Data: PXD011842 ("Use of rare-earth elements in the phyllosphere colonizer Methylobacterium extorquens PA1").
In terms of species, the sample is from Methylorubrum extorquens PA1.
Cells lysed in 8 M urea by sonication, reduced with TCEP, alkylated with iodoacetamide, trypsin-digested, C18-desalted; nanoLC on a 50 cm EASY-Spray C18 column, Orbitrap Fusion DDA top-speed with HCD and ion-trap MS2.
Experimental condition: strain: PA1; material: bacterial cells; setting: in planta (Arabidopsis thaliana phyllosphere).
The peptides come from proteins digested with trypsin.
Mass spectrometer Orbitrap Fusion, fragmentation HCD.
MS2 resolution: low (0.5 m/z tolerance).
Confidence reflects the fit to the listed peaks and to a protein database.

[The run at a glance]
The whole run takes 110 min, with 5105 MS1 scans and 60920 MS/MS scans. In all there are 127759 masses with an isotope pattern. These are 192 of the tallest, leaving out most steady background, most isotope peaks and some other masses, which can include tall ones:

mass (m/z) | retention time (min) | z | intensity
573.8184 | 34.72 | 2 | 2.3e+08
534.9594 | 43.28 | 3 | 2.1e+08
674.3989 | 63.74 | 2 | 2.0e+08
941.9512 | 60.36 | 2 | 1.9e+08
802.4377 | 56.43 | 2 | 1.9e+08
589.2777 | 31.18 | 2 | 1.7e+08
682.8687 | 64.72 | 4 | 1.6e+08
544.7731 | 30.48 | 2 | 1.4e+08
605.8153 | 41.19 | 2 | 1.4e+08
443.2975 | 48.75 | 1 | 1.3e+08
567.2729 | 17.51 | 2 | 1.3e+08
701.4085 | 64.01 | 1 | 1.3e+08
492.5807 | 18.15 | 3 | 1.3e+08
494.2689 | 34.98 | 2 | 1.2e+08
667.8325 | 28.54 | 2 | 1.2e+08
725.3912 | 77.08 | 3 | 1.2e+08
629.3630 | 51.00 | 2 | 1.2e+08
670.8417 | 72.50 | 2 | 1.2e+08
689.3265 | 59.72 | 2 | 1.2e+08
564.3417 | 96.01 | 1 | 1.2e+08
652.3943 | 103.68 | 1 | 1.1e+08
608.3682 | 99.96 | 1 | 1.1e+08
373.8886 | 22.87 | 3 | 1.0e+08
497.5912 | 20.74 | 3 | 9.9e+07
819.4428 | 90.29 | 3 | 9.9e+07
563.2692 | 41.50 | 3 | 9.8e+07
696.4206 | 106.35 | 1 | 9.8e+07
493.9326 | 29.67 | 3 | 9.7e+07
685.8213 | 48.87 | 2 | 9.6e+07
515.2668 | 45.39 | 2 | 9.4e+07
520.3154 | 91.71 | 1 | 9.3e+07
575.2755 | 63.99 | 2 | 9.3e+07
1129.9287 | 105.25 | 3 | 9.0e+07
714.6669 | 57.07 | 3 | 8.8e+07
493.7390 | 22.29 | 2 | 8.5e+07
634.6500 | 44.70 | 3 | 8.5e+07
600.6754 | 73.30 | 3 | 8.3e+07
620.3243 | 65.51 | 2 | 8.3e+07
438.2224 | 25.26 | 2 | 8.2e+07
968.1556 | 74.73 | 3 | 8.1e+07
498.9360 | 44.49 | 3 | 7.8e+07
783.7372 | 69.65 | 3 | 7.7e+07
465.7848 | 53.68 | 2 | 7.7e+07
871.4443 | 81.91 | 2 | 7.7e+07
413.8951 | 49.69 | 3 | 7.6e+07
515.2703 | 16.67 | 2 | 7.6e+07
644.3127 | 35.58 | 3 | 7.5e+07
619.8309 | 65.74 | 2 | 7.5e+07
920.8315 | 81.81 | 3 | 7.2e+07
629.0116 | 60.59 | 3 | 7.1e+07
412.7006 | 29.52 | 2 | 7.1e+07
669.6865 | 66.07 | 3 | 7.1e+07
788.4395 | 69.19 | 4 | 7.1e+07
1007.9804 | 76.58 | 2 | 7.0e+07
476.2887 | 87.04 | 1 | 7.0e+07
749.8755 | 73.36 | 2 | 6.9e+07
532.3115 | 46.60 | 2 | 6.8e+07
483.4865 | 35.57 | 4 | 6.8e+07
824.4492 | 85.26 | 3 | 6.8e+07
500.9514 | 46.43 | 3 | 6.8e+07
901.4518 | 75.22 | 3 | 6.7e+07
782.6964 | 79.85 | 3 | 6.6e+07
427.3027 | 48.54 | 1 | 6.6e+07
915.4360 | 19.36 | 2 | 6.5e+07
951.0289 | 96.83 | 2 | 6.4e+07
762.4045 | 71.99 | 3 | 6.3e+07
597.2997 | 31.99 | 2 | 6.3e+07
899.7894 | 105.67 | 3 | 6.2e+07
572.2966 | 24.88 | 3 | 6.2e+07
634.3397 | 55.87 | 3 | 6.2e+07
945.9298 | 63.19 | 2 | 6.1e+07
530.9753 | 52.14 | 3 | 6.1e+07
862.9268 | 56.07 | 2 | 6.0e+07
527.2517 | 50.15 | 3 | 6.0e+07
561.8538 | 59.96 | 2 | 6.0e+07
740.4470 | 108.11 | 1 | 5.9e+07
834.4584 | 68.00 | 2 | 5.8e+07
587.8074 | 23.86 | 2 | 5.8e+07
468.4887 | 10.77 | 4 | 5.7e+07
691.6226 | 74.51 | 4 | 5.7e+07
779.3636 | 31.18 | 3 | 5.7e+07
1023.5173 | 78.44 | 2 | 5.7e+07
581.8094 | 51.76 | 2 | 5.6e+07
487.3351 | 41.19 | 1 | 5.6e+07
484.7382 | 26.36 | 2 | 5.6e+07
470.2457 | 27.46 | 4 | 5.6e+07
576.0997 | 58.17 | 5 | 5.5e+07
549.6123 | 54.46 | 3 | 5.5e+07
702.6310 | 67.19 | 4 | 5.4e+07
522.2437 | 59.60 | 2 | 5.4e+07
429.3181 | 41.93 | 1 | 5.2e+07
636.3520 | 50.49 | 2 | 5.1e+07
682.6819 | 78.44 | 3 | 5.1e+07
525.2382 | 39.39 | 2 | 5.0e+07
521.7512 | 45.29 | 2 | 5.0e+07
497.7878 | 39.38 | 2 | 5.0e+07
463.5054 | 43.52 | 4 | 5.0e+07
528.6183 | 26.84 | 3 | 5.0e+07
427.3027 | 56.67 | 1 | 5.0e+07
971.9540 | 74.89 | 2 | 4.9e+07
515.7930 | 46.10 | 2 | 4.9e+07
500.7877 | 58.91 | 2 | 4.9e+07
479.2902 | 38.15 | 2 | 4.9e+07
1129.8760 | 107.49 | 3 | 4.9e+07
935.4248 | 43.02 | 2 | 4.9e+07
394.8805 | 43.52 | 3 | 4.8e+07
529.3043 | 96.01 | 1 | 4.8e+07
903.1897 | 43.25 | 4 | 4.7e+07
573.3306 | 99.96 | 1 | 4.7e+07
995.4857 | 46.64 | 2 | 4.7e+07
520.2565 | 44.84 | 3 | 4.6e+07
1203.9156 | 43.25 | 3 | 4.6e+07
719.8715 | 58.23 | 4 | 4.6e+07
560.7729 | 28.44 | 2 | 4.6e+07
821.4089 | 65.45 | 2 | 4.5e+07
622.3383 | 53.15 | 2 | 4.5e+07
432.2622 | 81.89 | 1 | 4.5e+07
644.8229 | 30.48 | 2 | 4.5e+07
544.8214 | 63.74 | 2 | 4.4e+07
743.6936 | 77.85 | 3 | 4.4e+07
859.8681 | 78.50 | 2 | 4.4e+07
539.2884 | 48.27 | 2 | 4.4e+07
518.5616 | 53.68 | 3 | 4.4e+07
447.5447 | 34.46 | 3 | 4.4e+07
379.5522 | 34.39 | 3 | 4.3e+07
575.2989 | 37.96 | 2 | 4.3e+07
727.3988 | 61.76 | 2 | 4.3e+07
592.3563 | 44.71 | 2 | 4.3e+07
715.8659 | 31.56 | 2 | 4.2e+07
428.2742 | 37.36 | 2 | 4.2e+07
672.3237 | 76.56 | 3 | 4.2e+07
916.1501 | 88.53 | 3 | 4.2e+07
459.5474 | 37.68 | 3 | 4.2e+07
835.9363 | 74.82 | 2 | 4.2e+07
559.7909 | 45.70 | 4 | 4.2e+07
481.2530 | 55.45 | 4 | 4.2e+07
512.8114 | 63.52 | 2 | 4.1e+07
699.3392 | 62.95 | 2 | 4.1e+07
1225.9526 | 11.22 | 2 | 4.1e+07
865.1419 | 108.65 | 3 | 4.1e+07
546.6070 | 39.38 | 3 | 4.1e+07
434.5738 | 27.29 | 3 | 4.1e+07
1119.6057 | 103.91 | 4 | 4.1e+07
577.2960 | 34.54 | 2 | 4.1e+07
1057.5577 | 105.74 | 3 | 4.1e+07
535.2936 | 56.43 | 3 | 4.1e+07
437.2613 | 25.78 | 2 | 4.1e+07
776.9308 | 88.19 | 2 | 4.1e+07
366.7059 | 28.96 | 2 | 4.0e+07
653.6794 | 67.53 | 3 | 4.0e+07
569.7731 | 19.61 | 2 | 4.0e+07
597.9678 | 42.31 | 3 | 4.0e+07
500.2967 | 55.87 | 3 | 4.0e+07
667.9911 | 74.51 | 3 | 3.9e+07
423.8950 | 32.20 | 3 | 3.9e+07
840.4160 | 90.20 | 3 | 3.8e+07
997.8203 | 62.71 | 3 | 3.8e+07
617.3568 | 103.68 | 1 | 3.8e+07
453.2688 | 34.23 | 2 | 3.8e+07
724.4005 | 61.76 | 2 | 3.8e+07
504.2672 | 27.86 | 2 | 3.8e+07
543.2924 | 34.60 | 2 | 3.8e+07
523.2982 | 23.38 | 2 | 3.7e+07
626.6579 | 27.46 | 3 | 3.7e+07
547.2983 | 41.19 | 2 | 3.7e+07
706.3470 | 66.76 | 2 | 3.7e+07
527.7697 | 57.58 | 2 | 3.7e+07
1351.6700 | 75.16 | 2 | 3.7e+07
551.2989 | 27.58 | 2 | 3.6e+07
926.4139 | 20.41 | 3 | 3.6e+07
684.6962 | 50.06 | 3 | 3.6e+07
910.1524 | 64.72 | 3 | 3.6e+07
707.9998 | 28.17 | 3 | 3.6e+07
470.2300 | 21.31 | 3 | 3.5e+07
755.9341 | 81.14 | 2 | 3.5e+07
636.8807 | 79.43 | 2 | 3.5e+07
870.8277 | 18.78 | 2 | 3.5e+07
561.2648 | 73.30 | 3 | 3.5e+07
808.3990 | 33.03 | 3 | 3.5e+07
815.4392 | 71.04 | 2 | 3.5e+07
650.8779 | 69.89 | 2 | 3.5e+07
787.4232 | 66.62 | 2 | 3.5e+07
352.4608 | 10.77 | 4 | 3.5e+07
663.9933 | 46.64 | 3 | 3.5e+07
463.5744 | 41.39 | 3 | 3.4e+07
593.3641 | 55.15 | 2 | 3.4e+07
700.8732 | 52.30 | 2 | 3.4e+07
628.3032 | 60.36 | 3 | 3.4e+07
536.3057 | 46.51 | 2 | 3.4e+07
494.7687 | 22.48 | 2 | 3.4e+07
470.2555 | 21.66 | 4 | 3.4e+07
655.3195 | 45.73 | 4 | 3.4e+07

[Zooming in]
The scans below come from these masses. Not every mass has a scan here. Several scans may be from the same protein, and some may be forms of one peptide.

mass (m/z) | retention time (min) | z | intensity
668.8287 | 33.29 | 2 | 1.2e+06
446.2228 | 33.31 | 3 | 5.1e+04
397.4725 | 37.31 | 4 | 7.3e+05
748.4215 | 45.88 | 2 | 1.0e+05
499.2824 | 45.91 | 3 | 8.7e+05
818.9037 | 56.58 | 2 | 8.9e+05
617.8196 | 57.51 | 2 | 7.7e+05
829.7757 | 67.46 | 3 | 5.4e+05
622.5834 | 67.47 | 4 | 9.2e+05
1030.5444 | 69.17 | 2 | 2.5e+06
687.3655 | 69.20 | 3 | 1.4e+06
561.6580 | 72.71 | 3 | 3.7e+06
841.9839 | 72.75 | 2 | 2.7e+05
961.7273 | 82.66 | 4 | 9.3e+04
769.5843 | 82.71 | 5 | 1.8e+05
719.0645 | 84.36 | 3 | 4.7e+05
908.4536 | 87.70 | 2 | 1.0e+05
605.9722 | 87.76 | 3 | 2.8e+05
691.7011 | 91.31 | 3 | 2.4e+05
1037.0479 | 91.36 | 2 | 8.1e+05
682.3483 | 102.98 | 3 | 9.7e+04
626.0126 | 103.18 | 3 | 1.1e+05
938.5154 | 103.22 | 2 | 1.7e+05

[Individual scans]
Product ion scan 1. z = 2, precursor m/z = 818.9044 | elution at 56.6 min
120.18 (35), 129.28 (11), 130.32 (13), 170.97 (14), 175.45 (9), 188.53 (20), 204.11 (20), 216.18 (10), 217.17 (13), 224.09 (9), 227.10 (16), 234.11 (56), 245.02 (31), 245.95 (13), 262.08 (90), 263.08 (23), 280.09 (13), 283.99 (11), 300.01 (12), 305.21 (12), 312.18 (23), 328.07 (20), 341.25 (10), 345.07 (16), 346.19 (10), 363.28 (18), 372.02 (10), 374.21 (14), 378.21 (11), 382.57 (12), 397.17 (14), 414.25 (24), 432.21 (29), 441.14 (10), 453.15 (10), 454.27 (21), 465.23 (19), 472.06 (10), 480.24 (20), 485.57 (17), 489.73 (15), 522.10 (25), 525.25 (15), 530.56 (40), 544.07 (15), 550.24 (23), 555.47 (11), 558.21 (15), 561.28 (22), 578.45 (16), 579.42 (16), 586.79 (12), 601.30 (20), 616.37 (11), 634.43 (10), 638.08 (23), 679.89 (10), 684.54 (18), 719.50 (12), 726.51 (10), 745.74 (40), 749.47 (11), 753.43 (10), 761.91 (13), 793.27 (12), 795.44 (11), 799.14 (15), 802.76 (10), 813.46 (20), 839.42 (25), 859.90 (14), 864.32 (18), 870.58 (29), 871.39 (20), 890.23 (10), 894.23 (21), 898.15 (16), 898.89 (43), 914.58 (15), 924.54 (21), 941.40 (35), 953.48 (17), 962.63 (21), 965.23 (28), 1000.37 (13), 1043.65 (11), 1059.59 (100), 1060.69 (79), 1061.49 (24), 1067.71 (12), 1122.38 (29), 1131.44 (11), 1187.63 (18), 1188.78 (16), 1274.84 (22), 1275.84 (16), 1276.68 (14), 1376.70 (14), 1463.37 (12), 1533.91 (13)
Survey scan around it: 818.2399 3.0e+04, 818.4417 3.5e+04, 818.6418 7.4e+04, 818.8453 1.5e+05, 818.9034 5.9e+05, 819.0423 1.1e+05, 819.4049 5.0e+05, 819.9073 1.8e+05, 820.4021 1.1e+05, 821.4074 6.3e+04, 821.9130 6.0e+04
Candidate: NFTSGAPLTNEMVAGK
Match probability: 0.99
Source protein: Putative aliphatic sulfonates-binding protein (KEC54_18435, A0AAX3WEK9, Methylorubrum extorquens)
Fragment matches: y_10+ (1059.59); b_2+ (262.08); y_10+ 13C (1060.69); a_2+ (234.11); y_10++ (530.56); immonium F (120.18); b_2-NH3+ (245.02); b_4-H2O+ (432.21); a_6+ (550.24); y_13++ (638.08); y_13+ (1274.84); b_6-NH3+ (561.28); y_9+ (962.63); y_2+ (204.11); b_3+ (363.28); y_12+ (1187.63); y_12+ 13C (1188.78); b_6+ (578.45); b_3-H2O+ (345.07); y_13+ 13C (1275.84); y_4+ (374.21); y_15++ (761.91); y_6-H2O+ (616.37); y_6+ (634.43)

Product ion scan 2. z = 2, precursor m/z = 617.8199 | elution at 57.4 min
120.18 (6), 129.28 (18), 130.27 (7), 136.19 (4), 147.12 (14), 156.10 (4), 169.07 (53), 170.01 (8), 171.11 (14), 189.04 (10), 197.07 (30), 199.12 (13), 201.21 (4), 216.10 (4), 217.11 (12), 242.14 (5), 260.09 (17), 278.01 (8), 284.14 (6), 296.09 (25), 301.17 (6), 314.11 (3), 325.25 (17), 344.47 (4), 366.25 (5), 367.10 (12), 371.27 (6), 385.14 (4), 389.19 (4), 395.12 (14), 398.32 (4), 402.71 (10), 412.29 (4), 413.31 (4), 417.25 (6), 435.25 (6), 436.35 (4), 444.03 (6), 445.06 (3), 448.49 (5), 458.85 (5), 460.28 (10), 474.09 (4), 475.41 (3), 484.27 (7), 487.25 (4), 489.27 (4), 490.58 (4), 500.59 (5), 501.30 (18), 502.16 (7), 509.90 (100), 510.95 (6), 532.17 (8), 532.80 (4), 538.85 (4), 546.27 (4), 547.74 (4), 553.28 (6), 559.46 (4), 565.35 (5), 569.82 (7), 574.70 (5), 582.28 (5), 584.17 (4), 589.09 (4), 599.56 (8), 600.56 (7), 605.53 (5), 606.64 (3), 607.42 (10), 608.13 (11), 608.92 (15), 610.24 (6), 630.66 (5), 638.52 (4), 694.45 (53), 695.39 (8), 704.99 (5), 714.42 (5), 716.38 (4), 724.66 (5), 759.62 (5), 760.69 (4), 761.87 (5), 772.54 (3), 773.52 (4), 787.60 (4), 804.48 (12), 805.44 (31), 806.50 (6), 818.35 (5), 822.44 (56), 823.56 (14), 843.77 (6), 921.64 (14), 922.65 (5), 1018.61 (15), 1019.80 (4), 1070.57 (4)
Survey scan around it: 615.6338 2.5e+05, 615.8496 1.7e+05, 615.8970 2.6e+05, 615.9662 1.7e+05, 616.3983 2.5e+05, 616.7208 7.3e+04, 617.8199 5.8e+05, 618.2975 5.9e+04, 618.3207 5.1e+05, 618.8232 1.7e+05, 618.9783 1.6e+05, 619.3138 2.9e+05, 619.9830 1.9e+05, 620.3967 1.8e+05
Candidate: ESPVQSFAELK
Match probability: 0.99
Source protein: Putative aliphatic sulfonates-binding protein (KEC54_18435, A0AAX3WEK9, Methylorubrum extorquens)
Fragment matches: y_9++ (509.90); y_7+ (822.44); y_6+ (694.45); y_7-NH3+ (805.44); b_3-H2O+ (296.09); y_2+ (260.09); y_9+ (1018.61); precursor-H2O++ (608.92); b_4-H2O+ (395.12); y_7+ 13C (823.56); y_1+ (147.12); y_8+ (921.64); b_2-H2O+ (199.12); b_2+ (217.11); y_7-H2O+ (804.48); a_2+ (189.04); y_4+ (460.28); y_5+ (607.42); y_7-H2O++ (402.71); y_6+ 13C (695.39); y_7-NH3+ 13C (806.50); y_3-H2O+ (371.27); immonium F (120.18); b_6-H2O+ (610.24); y_8+ 13C (922.65); y_3+ (389.19); a_4+ (385.14); y_9+ 13C (1019.80); b_10-H2O+ (1070.57); b_3+ (314.11)

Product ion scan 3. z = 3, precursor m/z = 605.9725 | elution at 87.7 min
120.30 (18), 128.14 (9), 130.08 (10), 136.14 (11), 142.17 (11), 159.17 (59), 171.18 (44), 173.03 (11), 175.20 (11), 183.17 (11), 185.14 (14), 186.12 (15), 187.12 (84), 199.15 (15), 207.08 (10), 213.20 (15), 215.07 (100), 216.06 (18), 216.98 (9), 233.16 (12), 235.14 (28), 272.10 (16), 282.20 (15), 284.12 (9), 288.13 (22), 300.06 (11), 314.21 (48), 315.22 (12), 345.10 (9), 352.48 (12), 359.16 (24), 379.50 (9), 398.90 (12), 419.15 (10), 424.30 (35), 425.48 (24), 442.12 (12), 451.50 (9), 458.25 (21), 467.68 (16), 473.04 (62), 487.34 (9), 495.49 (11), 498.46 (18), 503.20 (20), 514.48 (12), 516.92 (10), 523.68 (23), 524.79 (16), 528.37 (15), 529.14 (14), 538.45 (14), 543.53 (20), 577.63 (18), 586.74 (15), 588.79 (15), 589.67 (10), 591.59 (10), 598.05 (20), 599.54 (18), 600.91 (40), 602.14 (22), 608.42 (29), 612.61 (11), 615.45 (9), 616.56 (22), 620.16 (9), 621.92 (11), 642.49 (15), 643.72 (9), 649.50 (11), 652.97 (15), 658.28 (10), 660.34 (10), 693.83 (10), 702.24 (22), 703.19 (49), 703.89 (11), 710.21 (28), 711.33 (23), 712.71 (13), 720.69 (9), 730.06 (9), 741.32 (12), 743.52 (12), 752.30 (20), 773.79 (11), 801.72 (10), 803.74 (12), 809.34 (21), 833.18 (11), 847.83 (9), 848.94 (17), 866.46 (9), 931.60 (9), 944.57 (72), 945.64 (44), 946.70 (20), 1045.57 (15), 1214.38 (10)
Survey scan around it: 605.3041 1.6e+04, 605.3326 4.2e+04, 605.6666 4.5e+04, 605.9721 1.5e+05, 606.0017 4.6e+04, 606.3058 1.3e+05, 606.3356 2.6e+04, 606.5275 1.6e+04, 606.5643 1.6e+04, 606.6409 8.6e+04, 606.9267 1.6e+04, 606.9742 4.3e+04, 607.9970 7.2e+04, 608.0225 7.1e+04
Candidate: DVVVTAWTPHWMFAR
Match probability: 0.99
Source protein: Glycine betaine ABC transporter substrate-binding protein (KEC54_21060, A0AAX3WBN3, Methylorubrum extorquens)
Fragment matches: b_2+ (215.07); a_2+ (187.12); y_7+ (944.57); y_7++ (473.04); immonium W (159.17); b_3+ (314.21); y_7+ 13C (945.64); y_6++ (424.30); y_5+ (710.21); y_9++ (616.56); y_8+ (1045.57); y_1+ (175.20); y_13++ (801.72)

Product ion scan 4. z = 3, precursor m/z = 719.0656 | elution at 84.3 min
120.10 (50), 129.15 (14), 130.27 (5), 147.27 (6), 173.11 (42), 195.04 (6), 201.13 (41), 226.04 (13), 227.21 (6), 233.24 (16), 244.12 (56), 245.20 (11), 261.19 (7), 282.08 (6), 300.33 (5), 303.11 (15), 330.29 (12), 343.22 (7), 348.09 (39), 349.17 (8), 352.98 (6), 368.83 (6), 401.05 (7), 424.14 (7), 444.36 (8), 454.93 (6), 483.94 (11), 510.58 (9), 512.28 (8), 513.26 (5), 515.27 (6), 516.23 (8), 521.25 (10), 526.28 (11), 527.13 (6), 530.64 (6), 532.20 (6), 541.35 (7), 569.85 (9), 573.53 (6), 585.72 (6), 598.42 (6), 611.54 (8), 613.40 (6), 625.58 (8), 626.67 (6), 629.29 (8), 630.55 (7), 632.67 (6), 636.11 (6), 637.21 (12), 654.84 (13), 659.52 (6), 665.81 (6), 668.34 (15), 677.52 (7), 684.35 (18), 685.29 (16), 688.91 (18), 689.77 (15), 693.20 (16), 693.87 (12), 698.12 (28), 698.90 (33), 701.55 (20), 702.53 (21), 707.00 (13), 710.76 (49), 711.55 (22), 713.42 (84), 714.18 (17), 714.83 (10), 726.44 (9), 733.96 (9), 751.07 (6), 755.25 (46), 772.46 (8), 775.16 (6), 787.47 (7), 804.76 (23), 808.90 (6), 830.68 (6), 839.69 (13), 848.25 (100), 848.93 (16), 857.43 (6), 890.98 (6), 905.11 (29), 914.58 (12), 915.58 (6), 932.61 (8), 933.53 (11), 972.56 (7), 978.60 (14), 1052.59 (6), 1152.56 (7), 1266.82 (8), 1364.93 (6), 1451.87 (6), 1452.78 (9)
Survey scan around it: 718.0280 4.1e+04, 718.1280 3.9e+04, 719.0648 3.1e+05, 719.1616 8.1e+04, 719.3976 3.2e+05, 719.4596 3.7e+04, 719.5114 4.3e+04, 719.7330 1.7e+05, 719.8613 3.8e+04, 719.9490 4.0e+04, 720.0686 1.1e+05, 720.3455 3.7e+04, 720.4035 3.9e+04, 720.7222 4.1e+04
Candidate: SLFISVLSGSLHGSGN[Deamidated]GVVVPK
Match probability: 0.98
Source protein: Putative aliphatic sulfonates-binding protein (KEC54_18435, A0AAX3WEK9, Methylorubrum extorquens)
Fragment matches: y_18++ (848.25); y_7+ (713.42); y_2+ (244.12); immonium F (120.10); y_16++ (755.25); a_2+ (173.11); b_2+ (201.13); b_3+ (348.09); y_17++ (804.76); b_14-H2O++ or y_21-H2O+++ (684.35); b_14++ (693.20); b_18-NH3++ or b_18-H2O++ (848.93); y_1-H2O+ (129.15); y_14++ (654.84); y_2-H2O+ (226.04); b_3-H2O+ (330.29); y_10+ (914.58); y_11++ (526.28); b_6-H2O+ (629.29); y_3+ (343.22); y_5+ (541.35); y_10+ 13C (915.58); y_6+ (598.42); y_1+ (147.27)

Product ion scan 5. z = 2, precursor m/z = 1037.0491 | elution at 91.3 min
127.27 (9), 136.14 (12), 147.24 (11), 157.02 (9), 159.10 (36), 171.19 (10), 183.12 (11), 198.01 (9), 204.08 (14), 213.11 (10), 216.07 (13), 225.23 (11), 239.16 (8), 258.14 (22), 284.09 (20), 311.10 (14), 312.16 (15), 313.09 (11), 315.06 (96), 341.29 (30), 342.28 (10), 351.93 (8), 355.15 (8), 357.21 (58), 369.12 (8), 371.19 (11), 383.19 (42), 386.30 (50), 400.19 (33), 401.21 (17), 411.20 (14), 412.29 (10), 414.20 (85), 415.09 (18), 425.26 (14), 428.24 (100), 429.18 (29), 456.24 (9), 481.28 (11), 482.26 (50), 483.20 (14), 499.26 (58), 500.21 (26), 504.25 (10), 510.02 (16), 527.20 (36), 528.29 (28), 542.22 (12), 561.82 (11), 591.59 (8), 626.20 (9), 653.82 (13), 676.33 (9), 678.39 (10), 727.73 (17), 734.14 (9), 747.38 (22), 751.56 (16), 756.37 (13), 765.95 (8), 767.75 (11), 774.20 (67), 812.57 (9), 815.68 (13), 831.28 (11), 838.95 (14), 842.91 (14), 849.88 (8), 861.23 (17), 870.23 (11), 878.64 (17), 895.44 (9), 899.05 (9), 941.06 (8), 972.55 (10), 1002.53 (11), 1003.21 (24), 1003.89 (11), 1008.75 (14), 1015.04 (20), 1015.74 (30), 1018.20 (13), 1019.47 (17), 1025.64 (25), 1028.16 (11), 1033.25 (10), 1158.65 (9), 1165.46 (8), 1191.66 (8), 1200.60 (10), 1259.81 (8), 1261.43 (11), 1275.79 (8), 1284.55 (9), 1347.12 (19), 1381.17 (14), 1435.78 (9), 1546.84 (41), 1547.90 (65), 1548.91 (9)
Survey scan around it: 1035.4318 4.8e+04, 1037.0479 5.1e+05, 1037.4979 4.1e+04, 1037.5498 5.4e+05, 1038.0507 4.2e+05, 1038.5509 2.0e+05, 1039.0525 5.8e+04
Candidate: IGWAVPATSSLNSIEDLATK
Match probability: 0.90
Source protein: Glycine betaine ABC transporter substrate-binding protein (KEC54_21060, A0AAX3WBN3, Methylorubrum extorquens)
Fragment matches: b_4+ (428.24); y_15++ (774.20); a_5+ (499.26); b_3+ (357.21); y_15+ (1546.84); immonium W (159.10); b_5+ (527.20); a_4+ (400.19); b_4+ 13C (429.18); precursor-H2O++ (1028.16); y_1+ (147.24); b_2+ (171.19); y_9-H2O+ (972.55); y_6+ (676.33); b_13+ (1284.55)

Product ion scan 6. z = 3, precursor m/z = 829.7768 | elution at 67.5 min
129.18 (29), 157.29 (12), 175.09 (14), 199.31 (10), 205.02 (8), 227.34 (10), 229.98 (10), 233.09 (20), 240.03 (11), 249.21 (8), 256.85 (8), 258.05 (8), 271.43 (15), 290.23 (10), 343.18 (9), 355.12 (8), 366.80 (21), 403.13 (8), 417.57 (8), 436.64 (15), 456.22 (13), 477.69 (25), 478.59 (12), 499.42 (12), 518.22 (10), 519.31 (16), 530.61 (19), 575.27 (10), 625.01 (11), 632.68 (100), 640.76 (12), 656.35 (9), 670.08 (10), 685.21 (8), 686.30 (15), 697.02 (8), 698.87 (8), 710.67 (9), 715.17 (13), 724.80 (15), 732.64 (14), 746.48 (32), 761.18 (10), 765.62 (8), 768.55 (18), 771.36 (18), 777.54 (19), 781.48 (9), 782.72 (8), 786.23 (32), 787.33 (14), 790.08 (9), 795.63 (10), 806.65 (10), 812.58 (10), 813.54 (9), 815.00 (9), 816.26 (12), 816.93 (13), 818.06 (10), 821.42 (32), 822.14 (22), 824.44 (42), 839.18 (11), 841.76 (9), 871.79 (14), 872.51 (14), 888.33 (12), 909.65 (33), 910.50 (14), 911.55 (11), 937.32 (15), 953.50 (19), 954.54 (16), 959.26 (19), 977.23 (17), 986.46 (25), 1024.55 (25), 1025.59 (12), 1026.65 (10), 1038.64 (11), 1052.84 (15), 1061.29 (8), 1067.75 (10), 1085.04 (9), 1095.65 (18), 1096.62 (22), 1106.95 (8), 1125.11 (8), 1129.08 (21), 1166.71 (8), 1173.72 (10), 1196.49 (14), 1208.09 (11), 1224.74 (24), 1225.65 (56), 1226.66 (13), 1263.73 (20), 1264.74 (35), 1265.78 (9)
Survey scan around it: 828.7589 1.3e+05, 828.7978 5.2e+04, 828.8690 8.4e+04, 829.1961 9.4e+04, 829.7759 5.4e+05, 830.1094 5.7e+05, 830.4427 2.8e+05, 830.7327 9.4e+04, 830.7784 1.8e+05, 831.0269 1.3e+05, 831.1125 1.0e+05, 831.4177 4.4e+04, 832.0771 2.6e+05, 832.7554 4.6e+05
Candidate: AALEADRLIAAEPEKYSELIER
Match probability: 0.99
Source protein: Putative aliphatic sulfonates-binding protein (KEC54_18435, A0AAX3WEK9, Methylorubrum extorquens)
Fragment matches: y_10++ (632.68); y_7+ (909.65); y_6+ (746.48); b_10+ (1024.55); b_12+ (1224.74); y_10+ (1263.73); b_9+ (953.50); y_16++ (959.26); b_11+ (1095.65); y_12++ (732.64); y_1+ (175.09); y_7+ 13C (910.50); b_16++ (871.79); b_5+ (456.22); b_10+ 13C (1025.59); b_15++ (790.08); y_9+ (1166.71); y_11++ (697.02); y_4-H2O++ (256.85)

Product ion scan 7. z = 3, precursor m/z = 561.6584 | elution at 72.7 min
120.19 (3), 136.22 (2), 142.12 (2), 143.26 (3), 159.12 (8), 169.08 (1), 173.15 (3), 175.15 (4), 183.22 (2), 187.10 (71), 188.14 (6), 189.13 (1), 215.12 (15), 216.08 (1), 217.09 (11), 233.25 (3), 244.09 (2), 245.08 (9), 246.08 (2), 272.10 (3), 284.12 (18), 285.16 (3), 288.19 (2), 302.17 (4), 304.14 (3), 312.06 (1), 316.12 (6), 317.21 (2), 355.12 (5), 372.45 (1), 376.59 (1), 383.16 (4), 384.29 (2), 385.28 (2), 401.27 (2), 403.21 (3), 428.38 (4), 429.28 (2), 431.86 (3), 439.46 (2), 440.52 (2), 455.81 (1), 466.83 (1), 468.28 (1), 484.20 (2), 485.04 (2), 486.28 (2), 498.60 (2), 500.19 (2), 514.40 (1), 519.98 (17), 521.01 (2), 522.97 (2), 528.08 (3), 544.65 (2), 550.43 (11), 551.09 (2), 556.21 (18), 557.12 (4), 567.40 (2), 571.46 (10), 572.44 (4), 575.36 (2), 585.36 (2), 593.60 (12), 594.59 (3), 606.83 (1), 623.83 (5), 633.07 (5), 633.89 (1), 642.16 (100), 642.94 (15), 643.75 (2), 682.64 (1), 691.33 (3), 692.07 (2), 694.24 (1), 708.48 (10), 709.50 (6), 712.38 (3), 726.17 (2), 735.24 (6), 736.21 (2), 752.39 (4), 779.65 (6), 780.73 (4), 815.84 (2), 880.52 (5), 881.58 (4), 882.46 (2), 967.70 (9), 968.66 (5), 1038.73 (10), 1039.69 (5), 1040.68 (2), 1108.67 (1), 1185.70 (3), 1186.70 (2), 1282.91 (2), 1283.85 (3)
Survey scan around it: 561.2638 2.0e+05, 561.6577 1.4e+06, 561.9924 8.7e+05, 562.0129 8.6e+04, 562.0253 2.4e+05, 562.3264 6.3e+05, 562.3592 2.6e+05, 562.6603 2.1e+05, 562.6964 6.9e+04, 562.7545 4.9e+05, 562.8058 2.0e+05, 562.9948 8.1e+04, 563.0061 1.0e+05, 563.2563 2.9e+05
Candidate: TISVPFASTAHGLLLR
Match probability: 0.99
Source protein: Putative aliphatic sulfonates-binding protein (KEC54_18435, A0AAX3WEK9, Methylorubrum extorquens)
Fragment matches: y_12++ or b_13++ (642.16); a_2+ (187.10); b_3-H2O+ (284.12); y_10++ (519.98); b_2+ (215.12); y_11++ (593.60); y_6+ (708.48); y_5+ (571.46); y_10+ (1038.73); y_9+ (967.70); y_14++ (735.24); y_7+ (779.65); y_10+ 13C (1039.69); y_9+ 13C (968.66); y_8+ (880.52); b_3+ (302.17); y_1+ (175.15); y_5+ 13C (572.44); y_7+ 13C (780.73); immonium F (120.19); y_11+ (1185.70); y_11+ 13C (1186.70)

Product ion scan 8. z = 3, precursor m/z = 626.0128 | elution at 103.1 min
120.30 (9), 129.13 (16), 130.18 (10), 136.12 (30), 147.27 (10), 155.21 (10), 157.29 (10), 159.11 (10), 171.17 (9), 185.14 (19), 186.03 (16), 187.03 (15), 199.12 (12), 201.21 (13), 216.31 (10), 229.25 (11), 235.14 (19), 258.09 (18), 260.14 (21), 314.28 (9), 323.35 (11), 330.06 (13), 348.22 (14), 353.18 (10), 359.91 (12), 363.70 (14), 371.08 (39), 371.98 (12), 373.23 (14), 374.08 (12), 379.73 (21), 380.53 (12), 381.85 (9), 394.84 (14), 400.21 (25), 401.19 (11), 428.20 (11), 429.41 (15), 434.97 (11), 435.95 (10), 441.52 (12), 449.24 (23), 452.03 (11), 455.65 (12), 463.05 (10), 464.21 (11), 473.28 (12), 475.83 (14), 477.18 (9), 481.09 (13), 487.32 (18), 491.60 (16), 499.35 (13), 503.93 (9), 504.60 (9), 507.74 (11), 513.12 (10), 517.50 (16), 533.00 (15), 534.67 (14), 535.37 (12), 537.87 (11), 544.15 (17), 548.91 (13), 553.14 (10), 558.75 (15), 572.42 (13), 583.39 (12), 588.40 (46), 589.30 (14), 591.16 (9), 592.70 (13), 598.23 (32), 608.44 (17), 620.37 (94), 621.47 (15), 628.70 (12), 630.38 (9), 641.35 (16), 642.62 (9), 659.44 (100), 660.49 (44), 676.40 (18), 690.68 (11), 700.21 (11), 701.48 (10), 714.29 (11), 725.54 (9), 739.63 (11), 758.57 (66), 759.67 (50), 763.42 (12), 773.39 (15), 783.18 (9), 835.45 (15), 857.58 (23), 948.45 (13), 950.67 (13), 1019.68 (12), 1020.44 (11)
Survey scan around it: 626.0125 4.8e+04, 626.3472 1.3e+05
Candidate: LAYVEWADAVVATNILK
Match probability: 0.99
Source protein: Glycine betaine ABC transporter substrate-binding protein (KEC54_21060, A0AAX3WBN3, Methylorubrum extorquens)
Fragment matches: y_6+ (659.44); precursor-H2O+++ (620.37); y_7+ (758.57); y_5+ (588.40); y_6+ 13C (660.49); immonium Y (136.12); y_8+ (857.58); y_2+ (260.14); b_2+ (185.14); y_4+ (487.32); y_1-H2O+ (129.13); y_8++ (429.41); b_3+ (348.22); y_5+ 13C (589.30); y_3+ (373.23); b_8+ (948.45); immonium W (159.11)

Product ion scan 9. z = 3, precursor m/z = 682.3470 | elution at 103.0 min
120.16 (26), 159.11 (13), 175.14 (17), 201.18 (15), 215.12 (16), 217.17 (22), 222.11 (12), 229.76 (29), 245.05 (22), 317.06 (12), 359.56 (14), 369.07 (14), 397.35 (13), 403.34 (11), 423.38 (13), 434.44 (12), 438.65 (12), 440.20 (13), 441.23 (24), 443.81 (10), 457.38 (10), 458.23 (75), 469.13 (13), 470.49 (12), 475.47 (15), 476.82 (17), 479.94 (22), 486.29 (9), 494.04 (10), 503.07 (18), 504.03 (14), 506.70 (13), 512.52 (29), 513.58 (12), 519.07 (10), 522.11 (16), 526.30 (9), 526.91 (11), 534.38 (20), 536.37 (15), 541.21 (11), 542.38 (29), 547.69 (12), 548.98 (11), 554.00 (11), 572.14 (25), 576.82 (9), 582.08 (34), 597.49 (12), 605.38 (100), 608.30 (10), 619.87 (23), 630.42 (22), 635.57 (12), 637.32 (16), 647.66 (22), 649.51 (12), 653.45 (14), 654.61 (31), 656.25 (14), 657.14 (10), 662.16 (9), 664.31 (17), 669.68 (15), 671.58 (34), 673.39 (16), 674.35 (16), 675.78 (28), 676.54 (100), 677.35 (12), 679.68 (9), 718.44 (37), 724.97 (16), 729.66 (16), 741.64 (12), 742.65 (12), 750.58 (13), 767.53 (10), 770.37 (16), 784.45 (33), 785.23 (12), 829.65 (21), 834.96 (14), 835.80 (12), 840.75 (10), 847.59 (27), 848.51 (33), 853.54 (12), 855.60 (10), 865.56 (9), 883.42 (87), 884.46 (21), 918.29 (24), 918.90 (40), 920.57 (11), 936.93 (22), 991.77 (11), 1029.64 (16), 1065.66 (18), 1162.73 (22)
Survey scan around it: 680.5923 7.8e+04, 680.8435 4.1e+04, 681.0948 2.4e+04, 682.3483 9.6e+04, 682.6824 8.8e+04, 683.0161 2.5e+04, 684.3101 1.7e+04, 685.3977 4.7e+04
Candidate: IEAHADFVPFAELFPWR
Match probability: 0.99
Source protein: Putative aliphatic sulfonates-binding protein (KEC54_18435, A0AAX3WEK9, Methylorubrum extorquens)
Fragment matches: y_4+ (605.38); precursor-H2O+++ (676.54); b_8+ (883.42); y_3+ (458.23); y_5+ (718.44); y_9++ (582.08); b_7+ (784.45); y_6+ (847.59); immonium F (120.16); y_9+ (1162.73); b_8+ 13C (884.46); y_8+ (1065.66); b_12++ (664.31); y_1+ (175.14); a_2+ (215.12); b_6+ (637.32); immonium W (159.11)

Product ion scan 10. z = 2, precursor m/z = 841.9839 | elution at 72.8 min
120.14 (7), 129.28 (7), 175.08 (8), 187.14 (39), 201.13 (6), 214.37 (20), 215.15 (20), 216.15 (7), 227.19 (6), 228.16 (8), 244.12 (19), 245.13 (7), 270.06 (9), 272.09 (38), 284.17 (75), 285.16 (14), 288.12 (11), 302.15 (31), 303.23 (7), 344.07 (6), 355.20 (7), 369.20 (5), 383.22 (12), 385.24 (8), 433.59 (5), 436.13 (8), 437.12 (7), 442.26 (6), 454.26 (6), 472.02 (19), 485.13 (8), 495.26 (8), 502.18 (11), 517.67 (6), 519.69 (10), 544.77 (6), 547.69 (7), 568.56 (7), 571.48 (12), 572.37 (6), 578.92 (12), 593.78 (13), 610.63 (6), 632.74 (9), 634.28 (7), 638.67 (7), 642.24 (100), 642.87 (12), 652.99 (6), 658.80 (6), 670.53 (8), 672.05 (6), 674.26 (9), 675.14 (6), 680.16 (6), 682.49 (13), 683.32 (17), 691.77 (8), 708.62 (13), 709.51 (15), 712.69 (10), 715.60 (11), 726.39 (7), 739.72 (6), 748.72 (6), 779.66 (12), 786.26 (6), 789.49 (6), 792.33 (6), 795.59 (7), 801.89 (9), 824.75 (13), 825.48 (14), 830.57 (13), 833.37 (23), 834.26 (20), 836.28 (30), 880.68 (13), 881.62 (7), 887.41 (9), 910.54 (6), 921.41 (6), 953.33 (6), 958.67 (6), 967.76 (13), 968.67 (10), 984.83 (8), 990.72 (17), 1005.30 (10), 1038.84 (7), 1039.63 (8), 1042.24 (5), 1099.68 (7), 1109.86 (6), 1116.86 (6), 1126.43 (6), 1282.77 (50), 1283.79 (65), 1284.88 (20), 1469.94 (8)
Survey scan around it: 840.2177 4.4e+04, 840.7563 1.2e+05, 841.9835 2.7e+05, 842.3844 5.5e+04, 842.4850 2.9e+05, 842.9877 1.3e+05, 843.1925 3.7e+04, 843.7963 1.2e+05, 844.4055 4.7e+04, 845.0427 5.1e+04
Same neutral mass as scan 7, in a different charge state and at about the same time. Recurring here: scan 7's y_1+, y_5+, y_6+, y_7+, y_8+, y_9+, y_10+ and y_11++.
Candidate: TISVPFASTAHGLLLR
Match probability: 0.99
Source protein: Putative aliphatic sulfonates-binding protein (KEC54_18435, A0AAX3WEK9, Methylorubrum extorquens)
Fragment matches: y_12++ or b_13++ (642.24); b_3-H2O+ (284.17); y_12+ (1282.77); a_2+ (187.14); b_3+ (302.15); precursor-H2O++ (833.37); y_11++ (593.78); y_9+ (967.76); y_6+ (708.62); y_8+ (880.68); y_7+ (779.66); b_4-H2O+ or y_3-H2O+ (383.22); y_5+ (571.48); y_2+ (288.12); y_9+ 13C (968.67); y_1+ (175.08); immonium F (120.14); y_8+ 13C (881.62); y_10+ (1038.84); y_5+ 13C (572.37)

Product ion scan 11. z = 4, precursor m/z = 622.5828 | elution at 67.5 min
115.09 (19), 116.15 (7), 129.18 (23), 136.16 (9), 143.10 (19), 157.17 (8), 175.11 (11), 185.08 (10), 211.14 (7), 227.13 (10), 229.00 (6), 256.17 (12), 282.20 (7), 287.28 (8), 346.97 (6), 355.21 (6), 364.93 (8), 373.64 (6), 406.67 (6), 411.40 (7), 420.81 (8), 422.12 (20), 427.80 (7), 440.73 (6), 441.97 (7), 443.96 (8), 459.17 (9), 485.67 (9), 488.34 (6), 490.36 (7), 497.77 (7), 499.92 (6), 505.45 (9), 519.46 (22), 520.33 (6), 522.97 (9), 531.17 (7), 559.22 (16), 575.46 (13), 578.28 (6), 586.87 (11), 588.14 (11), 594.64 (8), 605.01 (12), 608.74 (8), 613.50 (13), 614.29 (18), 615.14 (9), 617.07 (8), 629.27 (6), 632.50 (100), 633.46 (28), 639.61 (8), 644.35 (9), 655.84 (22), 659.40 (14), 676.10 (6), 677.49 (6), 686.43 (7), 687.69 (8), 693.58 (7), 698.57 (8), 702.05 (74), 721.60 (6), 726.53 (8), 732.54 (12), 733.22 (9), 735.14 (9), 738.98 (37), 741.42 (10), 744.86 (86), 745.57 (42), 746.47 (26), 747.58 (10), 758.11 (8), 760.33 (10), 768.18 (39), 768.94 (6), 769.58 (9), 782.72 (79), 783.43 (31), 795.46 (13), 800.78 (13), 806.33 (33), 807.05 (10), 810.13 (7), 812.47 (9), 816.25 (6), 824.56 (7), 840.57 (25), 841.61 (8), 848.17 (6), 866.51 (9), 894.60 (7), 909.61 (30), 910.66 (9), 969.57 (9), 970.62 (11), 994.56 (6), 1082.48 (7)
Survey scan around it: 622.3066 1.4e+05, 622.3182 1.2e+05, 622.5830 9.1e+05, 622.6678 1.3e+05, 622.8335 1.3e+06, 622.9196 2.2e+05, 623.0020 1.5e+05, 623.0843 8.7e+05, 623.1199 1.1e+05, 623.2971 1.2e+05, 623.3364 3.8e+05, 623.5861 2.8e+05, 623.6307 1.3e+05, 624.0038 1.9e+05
Same neutral mass as scan 6, at another charge and at about the same time. Shared peaks include scan 6's y_1+, y_6+, y_7+, y_10++ and y_12++.
Candidate: AALEADRLIAAEPEKYSELIER
Match probability: 0.99
Source protein: Putative aliphatic sulfonates-binding protein (KEC54_18435, A0AAX3WEK9, Methylorubrum extorquens)
Fragment matches: y_10++ (632.50); y_19+++ (744.86); y_20+++ (782.72); y_18+++ (702.05); y_13++ (768.18); y_21+++ (806.33); y_7+ (909.61); y_6+ (746.47); b_8+ (840.57); y_8++ (519.46); b_2+ (143.10); a_2+ (115.09); y_5+ (659.40); b_3+ (256.17); y_12++ (732.54); b_18-H2O++ (970.62); y_1+ (175.11); y_6+ 13C (747.58); y_7+ 13C (910.66); a_8+ (812.47); immonium Y (136.16); b_8++ (420.81); y_1-H2O+ (157.17); y_2-NH3+ (287.28); b_8+ 13C (841.61); y_14++ (824.56)

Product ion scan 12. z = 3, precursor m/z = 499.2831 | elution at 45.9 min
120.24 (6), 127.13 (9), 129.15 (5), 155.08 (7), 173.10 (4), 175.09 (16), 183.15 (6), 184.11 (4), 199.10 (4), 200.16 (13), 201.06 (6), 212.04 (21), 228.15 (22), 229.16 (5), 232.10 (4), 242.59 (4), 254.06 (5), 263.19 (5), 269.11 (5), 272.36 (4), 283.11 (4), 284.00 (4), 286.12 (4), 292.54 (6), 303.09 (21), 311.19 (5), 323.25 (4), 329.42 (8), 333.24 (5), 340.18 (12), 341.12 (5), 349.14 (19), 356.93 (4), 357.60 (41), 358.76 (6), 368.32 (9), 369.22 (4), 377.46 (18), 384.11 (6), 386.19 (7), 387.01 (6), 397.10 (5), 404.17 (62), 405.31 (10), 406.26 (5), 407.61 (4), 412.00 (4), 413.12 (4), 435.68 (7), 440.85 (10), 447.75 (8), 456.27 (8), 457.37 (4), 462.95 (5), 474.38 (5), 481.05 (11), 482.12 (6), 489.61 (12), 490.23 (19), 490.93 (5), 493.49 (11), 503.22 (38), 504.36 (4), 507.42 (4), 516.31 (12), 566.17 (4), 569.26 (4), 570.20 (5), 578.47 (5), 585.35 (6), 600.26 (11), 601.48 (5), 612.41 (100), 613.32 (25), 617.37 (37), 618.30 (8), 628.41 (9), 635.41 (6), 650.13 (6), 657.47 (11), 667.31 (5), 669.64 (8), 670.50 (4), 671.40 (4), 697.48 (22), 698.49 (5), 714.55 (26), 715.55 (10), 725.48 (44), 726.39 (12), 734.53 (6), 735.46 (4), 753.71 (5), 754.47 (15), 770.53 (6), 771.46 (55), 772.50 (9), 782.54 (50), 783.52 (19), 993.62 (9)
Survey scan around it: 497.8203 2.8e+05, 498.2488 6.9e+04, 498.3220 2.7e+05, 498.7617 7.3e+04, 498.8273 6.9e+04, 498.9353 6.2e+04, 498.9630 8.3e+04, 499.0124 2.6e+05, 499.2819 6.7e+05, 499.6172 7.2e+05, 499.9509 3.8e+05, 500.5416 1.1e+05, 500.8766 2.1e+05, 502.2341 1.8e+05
Candidate: NRIDLIGPNVTGAR
Match probability: 0.99
Source protein: Glycine betaine ABC transporter substrate-binding protein (KEC54_21060, A0AAX3WBN3, Methylorubrum extorquens)
Fragment matches: b_5+ (612.41); y_4+ (404.17); y_8+ (771.46); b_7+ (782.54); b_6+ (725.48); y_7++ (357.60); y_5+ (503.22); y_6+ (617.37); y_7+ (714.55); a_6+ or y_7-NH3+ (697.48); y_2-H2O+ (228.15); y_3+ (303.09); b_7+ 13C (783.52); y_8-H2O++ (377.46); y_1+ (175.09); y_8-NH3+ or a_7+ (754.47); b_6+ 13C (726.39); precursor-H2O+++ (493.49); y_6-NH3+ (600.26); y_7+ 13C (715.55); y_4+ 13C (405.31); b_9+ (993.62); y_8+ 13C (772.50); y_6+ 13C (618.30); y_5+ 13C (504.36)

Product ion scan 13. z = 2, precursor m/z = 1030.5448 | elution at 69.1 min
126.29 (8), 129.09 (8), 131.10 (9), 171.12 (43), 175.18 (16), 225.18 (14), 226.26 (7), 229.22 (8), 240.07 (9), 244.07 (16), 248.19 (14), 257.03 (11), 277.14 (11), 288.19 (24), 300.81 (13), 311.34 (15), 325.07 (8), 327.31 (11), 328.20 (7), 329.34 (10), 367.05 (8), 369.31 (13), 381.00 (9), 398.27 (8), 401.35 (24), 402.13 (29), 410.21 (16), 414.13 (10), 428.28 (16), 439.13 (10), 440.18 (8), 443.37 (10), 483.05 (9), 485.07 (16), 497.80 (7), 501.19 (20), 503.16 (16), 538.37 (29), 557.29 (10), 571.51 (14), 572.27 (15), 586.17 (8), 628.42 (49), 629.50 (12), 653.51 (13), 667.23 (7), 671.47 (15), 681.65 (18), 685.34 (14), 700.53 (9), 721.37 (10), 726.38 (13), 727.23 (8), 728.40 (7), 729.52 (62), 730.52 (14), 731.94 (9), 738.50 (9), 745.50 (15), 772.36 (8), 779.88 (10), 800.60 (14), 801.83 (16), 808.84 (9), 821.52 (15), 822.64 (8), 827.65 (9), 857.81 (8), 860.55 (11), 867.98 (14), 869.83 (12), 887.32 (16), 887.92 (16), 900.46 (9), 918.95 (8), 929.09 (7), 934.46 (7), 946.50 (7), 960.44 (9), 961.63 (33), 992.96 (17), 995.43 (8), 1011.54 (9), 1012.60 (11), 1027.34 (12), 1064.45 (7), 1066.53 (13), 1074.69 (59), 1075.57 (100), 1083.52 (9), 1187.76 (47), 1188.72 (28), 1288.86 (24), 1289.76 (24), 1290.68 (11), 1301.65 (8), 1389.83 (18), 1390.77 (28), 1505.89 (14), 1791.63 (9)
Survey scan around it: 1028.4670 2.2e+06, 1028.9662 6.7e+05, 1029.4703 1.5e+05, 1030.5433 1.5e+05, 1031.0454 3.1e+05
Candidate: VAVGTQDTTINC[Carbamidomethyl]ATGGLLIR
Match probability: 0.99
Source protein: Putative aliphatic sulfonates-binding protein (KEC54_18435, A0AAX3WEK9, Methylorubrum extorquens)
Fragment matches: y_7+ (729.52); y_10+ (1074.69); y_6+ (628.42); y_11+ (1187.76); b_2+ (171.12); b_6-H2O+ (538.37); y_11+ 13C (1188.72); y_12+ 13C (1289.76); y_2+ (288.19); y_3+ (401.35); y_12+ (1288.86); y_13+ (1389.83); b_5-H2O+ (410.21); b_5+ (428.28); y_1+ (175.18); b_7+ (671.47); y_7+ 13C (730.52); y_5+ (571.51); y_8+ (800.60); y_6+ 13C (629.50); b_4+ (327.31); y_9+ (960.44); b_11-NH3+ (1083.52); b_8+ (772.36)

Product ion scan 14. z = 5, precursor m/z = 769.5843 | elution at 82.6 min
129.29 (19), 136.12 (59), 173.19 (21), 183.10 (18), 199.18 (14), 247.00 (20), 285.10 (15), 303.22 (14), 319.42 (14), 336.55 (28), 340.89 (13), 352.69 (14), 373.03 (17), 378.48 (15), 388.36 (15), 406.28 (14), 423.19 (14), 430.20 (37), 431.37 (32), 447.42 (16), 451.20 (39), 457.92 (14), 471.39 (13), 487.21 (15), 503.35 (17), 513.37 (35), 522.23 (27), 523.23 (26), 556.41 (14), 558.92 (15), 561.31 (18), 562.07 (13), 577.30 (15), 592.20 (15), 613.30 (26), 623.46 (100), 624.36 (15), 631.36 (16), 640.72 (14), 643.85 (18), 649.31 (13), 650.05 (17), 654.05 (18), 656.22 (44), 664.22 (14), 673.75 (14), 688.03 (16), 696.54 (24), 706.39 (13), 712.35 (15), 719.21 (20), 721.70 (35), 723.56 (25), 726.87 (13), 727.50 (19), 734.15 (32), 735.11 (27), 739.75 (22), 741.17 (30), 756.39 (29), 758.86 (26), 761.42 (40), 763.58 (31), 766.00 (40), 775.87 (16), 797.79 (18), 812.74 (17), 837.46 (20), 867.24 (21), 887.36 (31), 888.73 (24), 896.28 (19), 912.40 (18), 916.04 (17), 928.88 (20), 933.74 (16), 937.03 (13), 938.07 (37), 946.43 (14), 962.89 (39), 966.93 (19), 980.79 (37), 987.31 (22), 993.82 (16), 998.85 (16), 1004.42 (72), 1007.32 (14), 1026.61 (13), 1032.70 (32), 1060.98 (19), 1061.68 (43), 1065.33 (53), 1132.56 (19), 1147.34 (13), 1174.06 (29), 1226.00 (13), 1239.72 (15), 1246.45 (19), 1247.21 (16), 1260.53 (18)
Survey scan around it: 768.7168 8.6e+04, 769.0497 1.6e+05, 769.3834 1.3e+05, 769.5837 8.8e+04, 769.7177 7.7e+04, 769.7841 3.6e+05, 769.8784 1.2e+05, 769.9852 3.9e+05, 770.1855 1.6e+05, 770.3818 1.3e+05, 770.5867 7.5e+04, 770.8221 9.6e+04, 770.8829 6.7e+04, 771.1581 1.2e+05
Candidate: KIYDGAQADAPTFHGALADADYAEKYPEIVTAYLR
Match probability: 0.98
Source protein: Putative aliphatic sulfonates-binding protein (KEC54_18435, A0AAX3WEK9, Methylorubrum extorquens)
Fragment matches: y_5+ (623.46); immonium Y (136.12); b_21++ (1065.33); y_9+ (1061.68); precursor-H2O^5 (766.00); y_3+ (451.20); y_25+++ (938.07); y_4+ (522.23); b_4-NH3+ (503.35); b_6-NH3+ (631.36); b_5+ (577.30); y_5+ 13C (624.36)

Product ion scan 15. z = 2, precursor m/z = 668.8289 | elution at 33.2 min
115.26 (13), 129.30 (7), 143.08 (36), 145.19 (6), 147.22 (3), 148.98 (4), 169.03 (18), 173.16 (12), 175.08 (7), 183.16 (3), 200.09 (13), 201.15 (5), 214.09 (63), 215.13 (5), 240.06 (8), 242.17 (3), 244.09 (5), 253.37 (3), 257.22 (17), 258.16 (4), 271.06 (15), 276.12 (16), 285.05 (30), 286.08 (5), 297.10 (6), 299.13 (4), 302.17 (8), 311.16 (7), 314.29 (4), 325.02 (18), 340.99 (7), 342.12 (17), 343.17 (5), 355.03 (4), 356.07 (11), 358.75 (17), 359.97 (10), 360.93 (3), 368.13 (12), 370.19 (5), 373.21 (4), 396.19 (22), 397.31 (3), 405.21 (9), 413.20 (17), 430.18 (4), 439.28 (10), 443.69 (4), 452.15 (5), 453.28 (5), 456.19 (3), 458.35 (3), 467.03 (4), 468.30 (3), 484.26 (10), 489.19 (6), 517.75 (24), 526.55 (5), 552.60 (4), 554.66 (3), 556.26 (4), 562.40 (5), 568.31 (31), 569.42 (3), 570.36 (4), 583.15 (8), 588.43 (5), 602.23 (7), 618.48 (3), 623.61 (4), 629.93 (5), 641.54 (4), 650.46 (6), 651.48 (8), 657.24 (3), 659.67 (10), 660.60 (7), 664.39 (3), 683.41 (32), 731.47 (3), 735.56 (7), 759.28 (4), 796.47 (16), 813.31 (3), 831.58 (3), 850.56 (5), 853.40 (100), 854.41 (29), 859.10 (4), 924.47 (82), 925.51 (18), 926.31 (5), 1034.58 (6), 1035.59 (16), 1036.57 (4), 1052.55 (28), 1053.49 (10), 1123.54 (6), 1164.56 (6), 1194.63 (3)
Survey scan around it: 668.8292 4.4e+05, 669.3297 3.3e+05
Candidate: AAAAQAGLDYETR
Match probability: 0.99
Source protein: a variant or close relative of Putative aliphatic sulfonates-binding protein (KEC54_18435, A0AAX3WEK9, Methylorubrum extorquens)
Fragment matches: y_7+ (853.40); y_8+ (924.47); b_3+ (214.09); b_2+ (143.08); y_5+ (683.41); y_4+ (568.31); b_4+ (285.05); y_7+ 13C (854.41); y_9+ (1052.55); y_9-H2O++ (517.75); b_5-NH3+ (396.19); y_8+ 13C (925.51); a_4+ (257.22); b_5+ (413.20); y_2+ (276.12); y_6+ (796.47); b_6+ (484.26); precursor-H2O++ (659.67); y_9+ 13C (1053.49); y_3+ (405.21); y_1+ (175.08); y_9-H2O+ (1034.58); y_10+ (1123.54); y_4+ 13C (569.42); y_11+ (1194.63); b_5-NH3+ 13C (397.31)

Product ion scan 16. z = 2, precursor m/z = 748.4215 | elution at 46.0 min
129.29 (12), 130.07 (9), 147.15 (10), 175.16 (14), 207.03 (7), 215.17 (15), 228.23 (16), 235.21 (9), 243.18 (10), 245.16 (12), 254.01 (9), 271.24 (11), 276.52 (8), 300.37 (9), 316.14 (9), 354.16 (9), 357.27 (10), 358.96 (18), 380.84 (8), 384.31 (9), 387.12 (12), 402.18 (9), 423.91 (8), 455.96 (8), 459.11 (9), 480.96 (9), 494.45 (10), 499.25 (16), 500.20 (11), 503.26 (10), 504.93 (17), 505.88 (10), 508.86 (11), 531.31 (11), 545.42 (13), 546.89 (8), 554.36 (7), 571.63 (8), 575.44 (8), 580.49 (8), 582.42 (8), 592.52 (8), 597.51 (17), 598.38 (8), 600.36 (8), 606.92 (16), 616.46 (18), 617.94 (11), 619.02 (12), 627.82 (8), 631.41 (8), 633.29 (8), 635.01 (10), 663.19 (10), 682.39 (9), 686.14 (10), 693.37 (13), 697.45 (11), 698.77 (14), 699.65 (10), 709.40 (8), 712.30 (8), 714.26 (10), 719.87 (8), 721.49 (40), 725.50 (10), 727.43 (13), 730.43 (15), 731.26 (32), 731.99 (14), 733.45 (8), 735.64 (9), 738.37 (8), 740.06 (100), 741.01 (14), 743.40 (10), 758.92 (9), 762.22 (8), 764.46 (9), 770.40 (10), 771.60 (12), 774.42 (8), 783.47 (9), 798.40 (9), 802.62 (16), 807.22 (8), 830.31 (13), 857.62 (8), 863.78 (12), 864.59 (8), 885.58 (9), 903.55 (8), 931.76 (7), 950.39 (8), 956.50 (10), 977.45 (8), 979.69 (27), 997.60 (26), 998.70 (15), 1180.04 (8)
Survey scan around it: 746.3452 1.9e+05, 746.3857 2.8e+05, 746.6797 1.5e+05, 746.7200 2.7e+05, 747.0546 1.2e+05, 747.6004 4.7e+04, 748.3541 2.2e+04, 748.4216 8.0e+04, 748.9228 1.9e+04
The same neutral mass as scan 12, in a different charge state and at about the same time. Recurring here: that scan's b_6+, y_1+, y_5+, y_7+ and y_8+.
Candidate: NRIDLIGPNVTGAR
Match probability: 0.99
Source protein: Glycine betaine ABC transporter substrate-binding protein (KEC54_21060, A0AAX3WBN3, Methylorubrum extorquens)
Fragment matches: y_10+ (997.60); b_4+ (499.25); y_2-H2O+ (228.23); y_10+ 13C (998.70); y_1+ (175.16); y_8+ (771.60); a_6+ or y_7-NH3+ (697.45); b_2+ (271.24); y_7+ (714.26); y_5+ (503.26); a_2+ (243.18); b_6+ (725.50); b_7-H2O+ (764.46); b_3+ (384.31); b_2-NH3+ (254.01); y_6-NH3+ (600.36)

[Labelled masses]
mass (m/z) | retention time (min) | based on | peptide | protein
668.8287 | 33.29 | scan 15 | AAAAQAGLDYETR | a variant or close relative of Putative aliphatic sulfonates-binding protein (A0AAX3WEK9)
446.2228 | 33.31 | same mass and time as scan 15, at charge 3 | AAAAQAGLDYETR | a variant or close relative of Putative aliphatic sulfonates-binding protein (A0AAX3WEK9)
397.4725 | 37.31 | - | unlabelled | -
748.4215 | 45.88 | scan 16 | NRIDLIGPNVTGAR | Glycine betaine ABC transporter substrate-binding protein (A0AAX3WBN3)
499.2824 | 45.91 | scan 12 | NRIDLIGPNVTGAR | Glycine betaine ABC transporter substrate-binding protein (A0AAX3WBN3)
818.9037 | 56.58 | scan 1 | NFTSGAPLTNEMVAGK | Putative aliphatic sulfonates-binding protein (A0AAX3WEK9)
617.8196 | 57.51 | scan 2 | ESPVQSFAELK | Putative aliphatic sulfonates-binding protein (A0AAX3WEK9)
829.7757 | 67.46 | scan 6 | AALEADRLIAAEPEKYSELIER | Putative aliphatic sulfonates-binding protein (A0AAX3WEK9)
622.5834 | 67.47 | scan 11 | AALEADRLIAAEPEKYSELIER | Putative aliphatic sulfonates-binding protein (A0AAX3WEK9)
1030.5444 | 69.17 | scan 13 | VAVGTQDTTINC[Carbamidomethyl]ATGGLLIR | Putative aliphatic sulfonates-binding protein (A0AAX3WEK9)
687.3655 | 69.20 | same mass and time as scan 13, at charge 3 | VAVGTQDTTINC[Carbamidomethyl]ATGGLLIR | Putative aliphatic sulfonates-binding protein (A0AAX3WEK9)
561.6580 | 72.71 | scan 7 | TISVPFASTAHGLLLR | Putative aliphatic sulfonates-binding protein (A0AAX3WEK9)
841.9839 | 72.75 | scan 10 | TISVPFASTAHGLLLR | Putative aliphatic sulfonates-binding protein (A0AAX3WEK9)
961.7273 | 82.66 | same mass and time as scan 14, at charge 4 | KIYDGAQADAPTFHGALADADYAEKYPEIVTAYLR | Putative aliphatic sulfonates-binding protein (A0AAX3WEK9)
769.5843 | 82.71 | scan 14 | KIYDGAQADAPTFHGALADADYAEKYPEIVTAYLR | Putative aliphatic sulfonates-binding protein (A0AAX3WEK9)
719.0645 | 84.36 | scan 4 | SLFISVLSGSLHGSGN[Deamidated]GVVVPK | Putative aliphatic sulfonates-binding protein (A0AAX3WEK9)
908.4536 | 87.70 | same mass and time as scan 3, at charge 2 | DVVVTAWTPHWMFAR | Glycine betaine ABC transporter substrate-binding protein (A0AAX3WBN3)
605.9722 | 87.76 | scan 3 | DVVVTAWTPHWMFAR | Glycine betaine ABC transporter substrate-binding protein (A0AAX3WBN3)
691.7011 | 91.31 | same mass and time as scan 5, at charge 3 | IGWAVPATSSLNSIEDLATK | Glycine betaine ABC transporter substrate-binding protein (A0AAX3WBN3)
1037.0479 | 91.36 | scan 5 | IGWAVPATSSLNSIEDLATK | Glycine betaine ABC transporter substrate-binding protein (A0AAX3WBN3)
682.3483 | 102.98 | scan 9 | IEAHADFVPFAELFPWR | Putative aliphatic sulfonates-binding protein (A0AAX3WEK9)
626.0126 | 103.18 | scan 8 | LAYVEWADAVVATNILK | Glycine betaine ABC transporter substrate-binding protein (A0AAX3WBN3)
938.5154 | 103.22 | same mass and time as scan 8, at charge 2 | LAYVEWADAVVATNILK | Glycine betaine ABC transporter substrate-binding protein (A0AAX3WBN3)

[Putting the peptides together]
- Scans 1, 2, 4, 6, 7, 9, 10, 11, 13, 14 and 15: 9 peptides of Putative aliphatic sulfonates-binding protein (KEC54_18435, A0AAX3WEK9, Methylorubrum extorquens) or of its close relatives.
- Scans 3, 5, 8, 12 and 16: 4 peptides of Glycine betaine ABC transporter substrate-binding protein (KEC54_21060, A0AAX3WBN3, Methylorubrum extorquens). These scans cover residues 28-44, 94-127 and 182-196 of its 278 residues.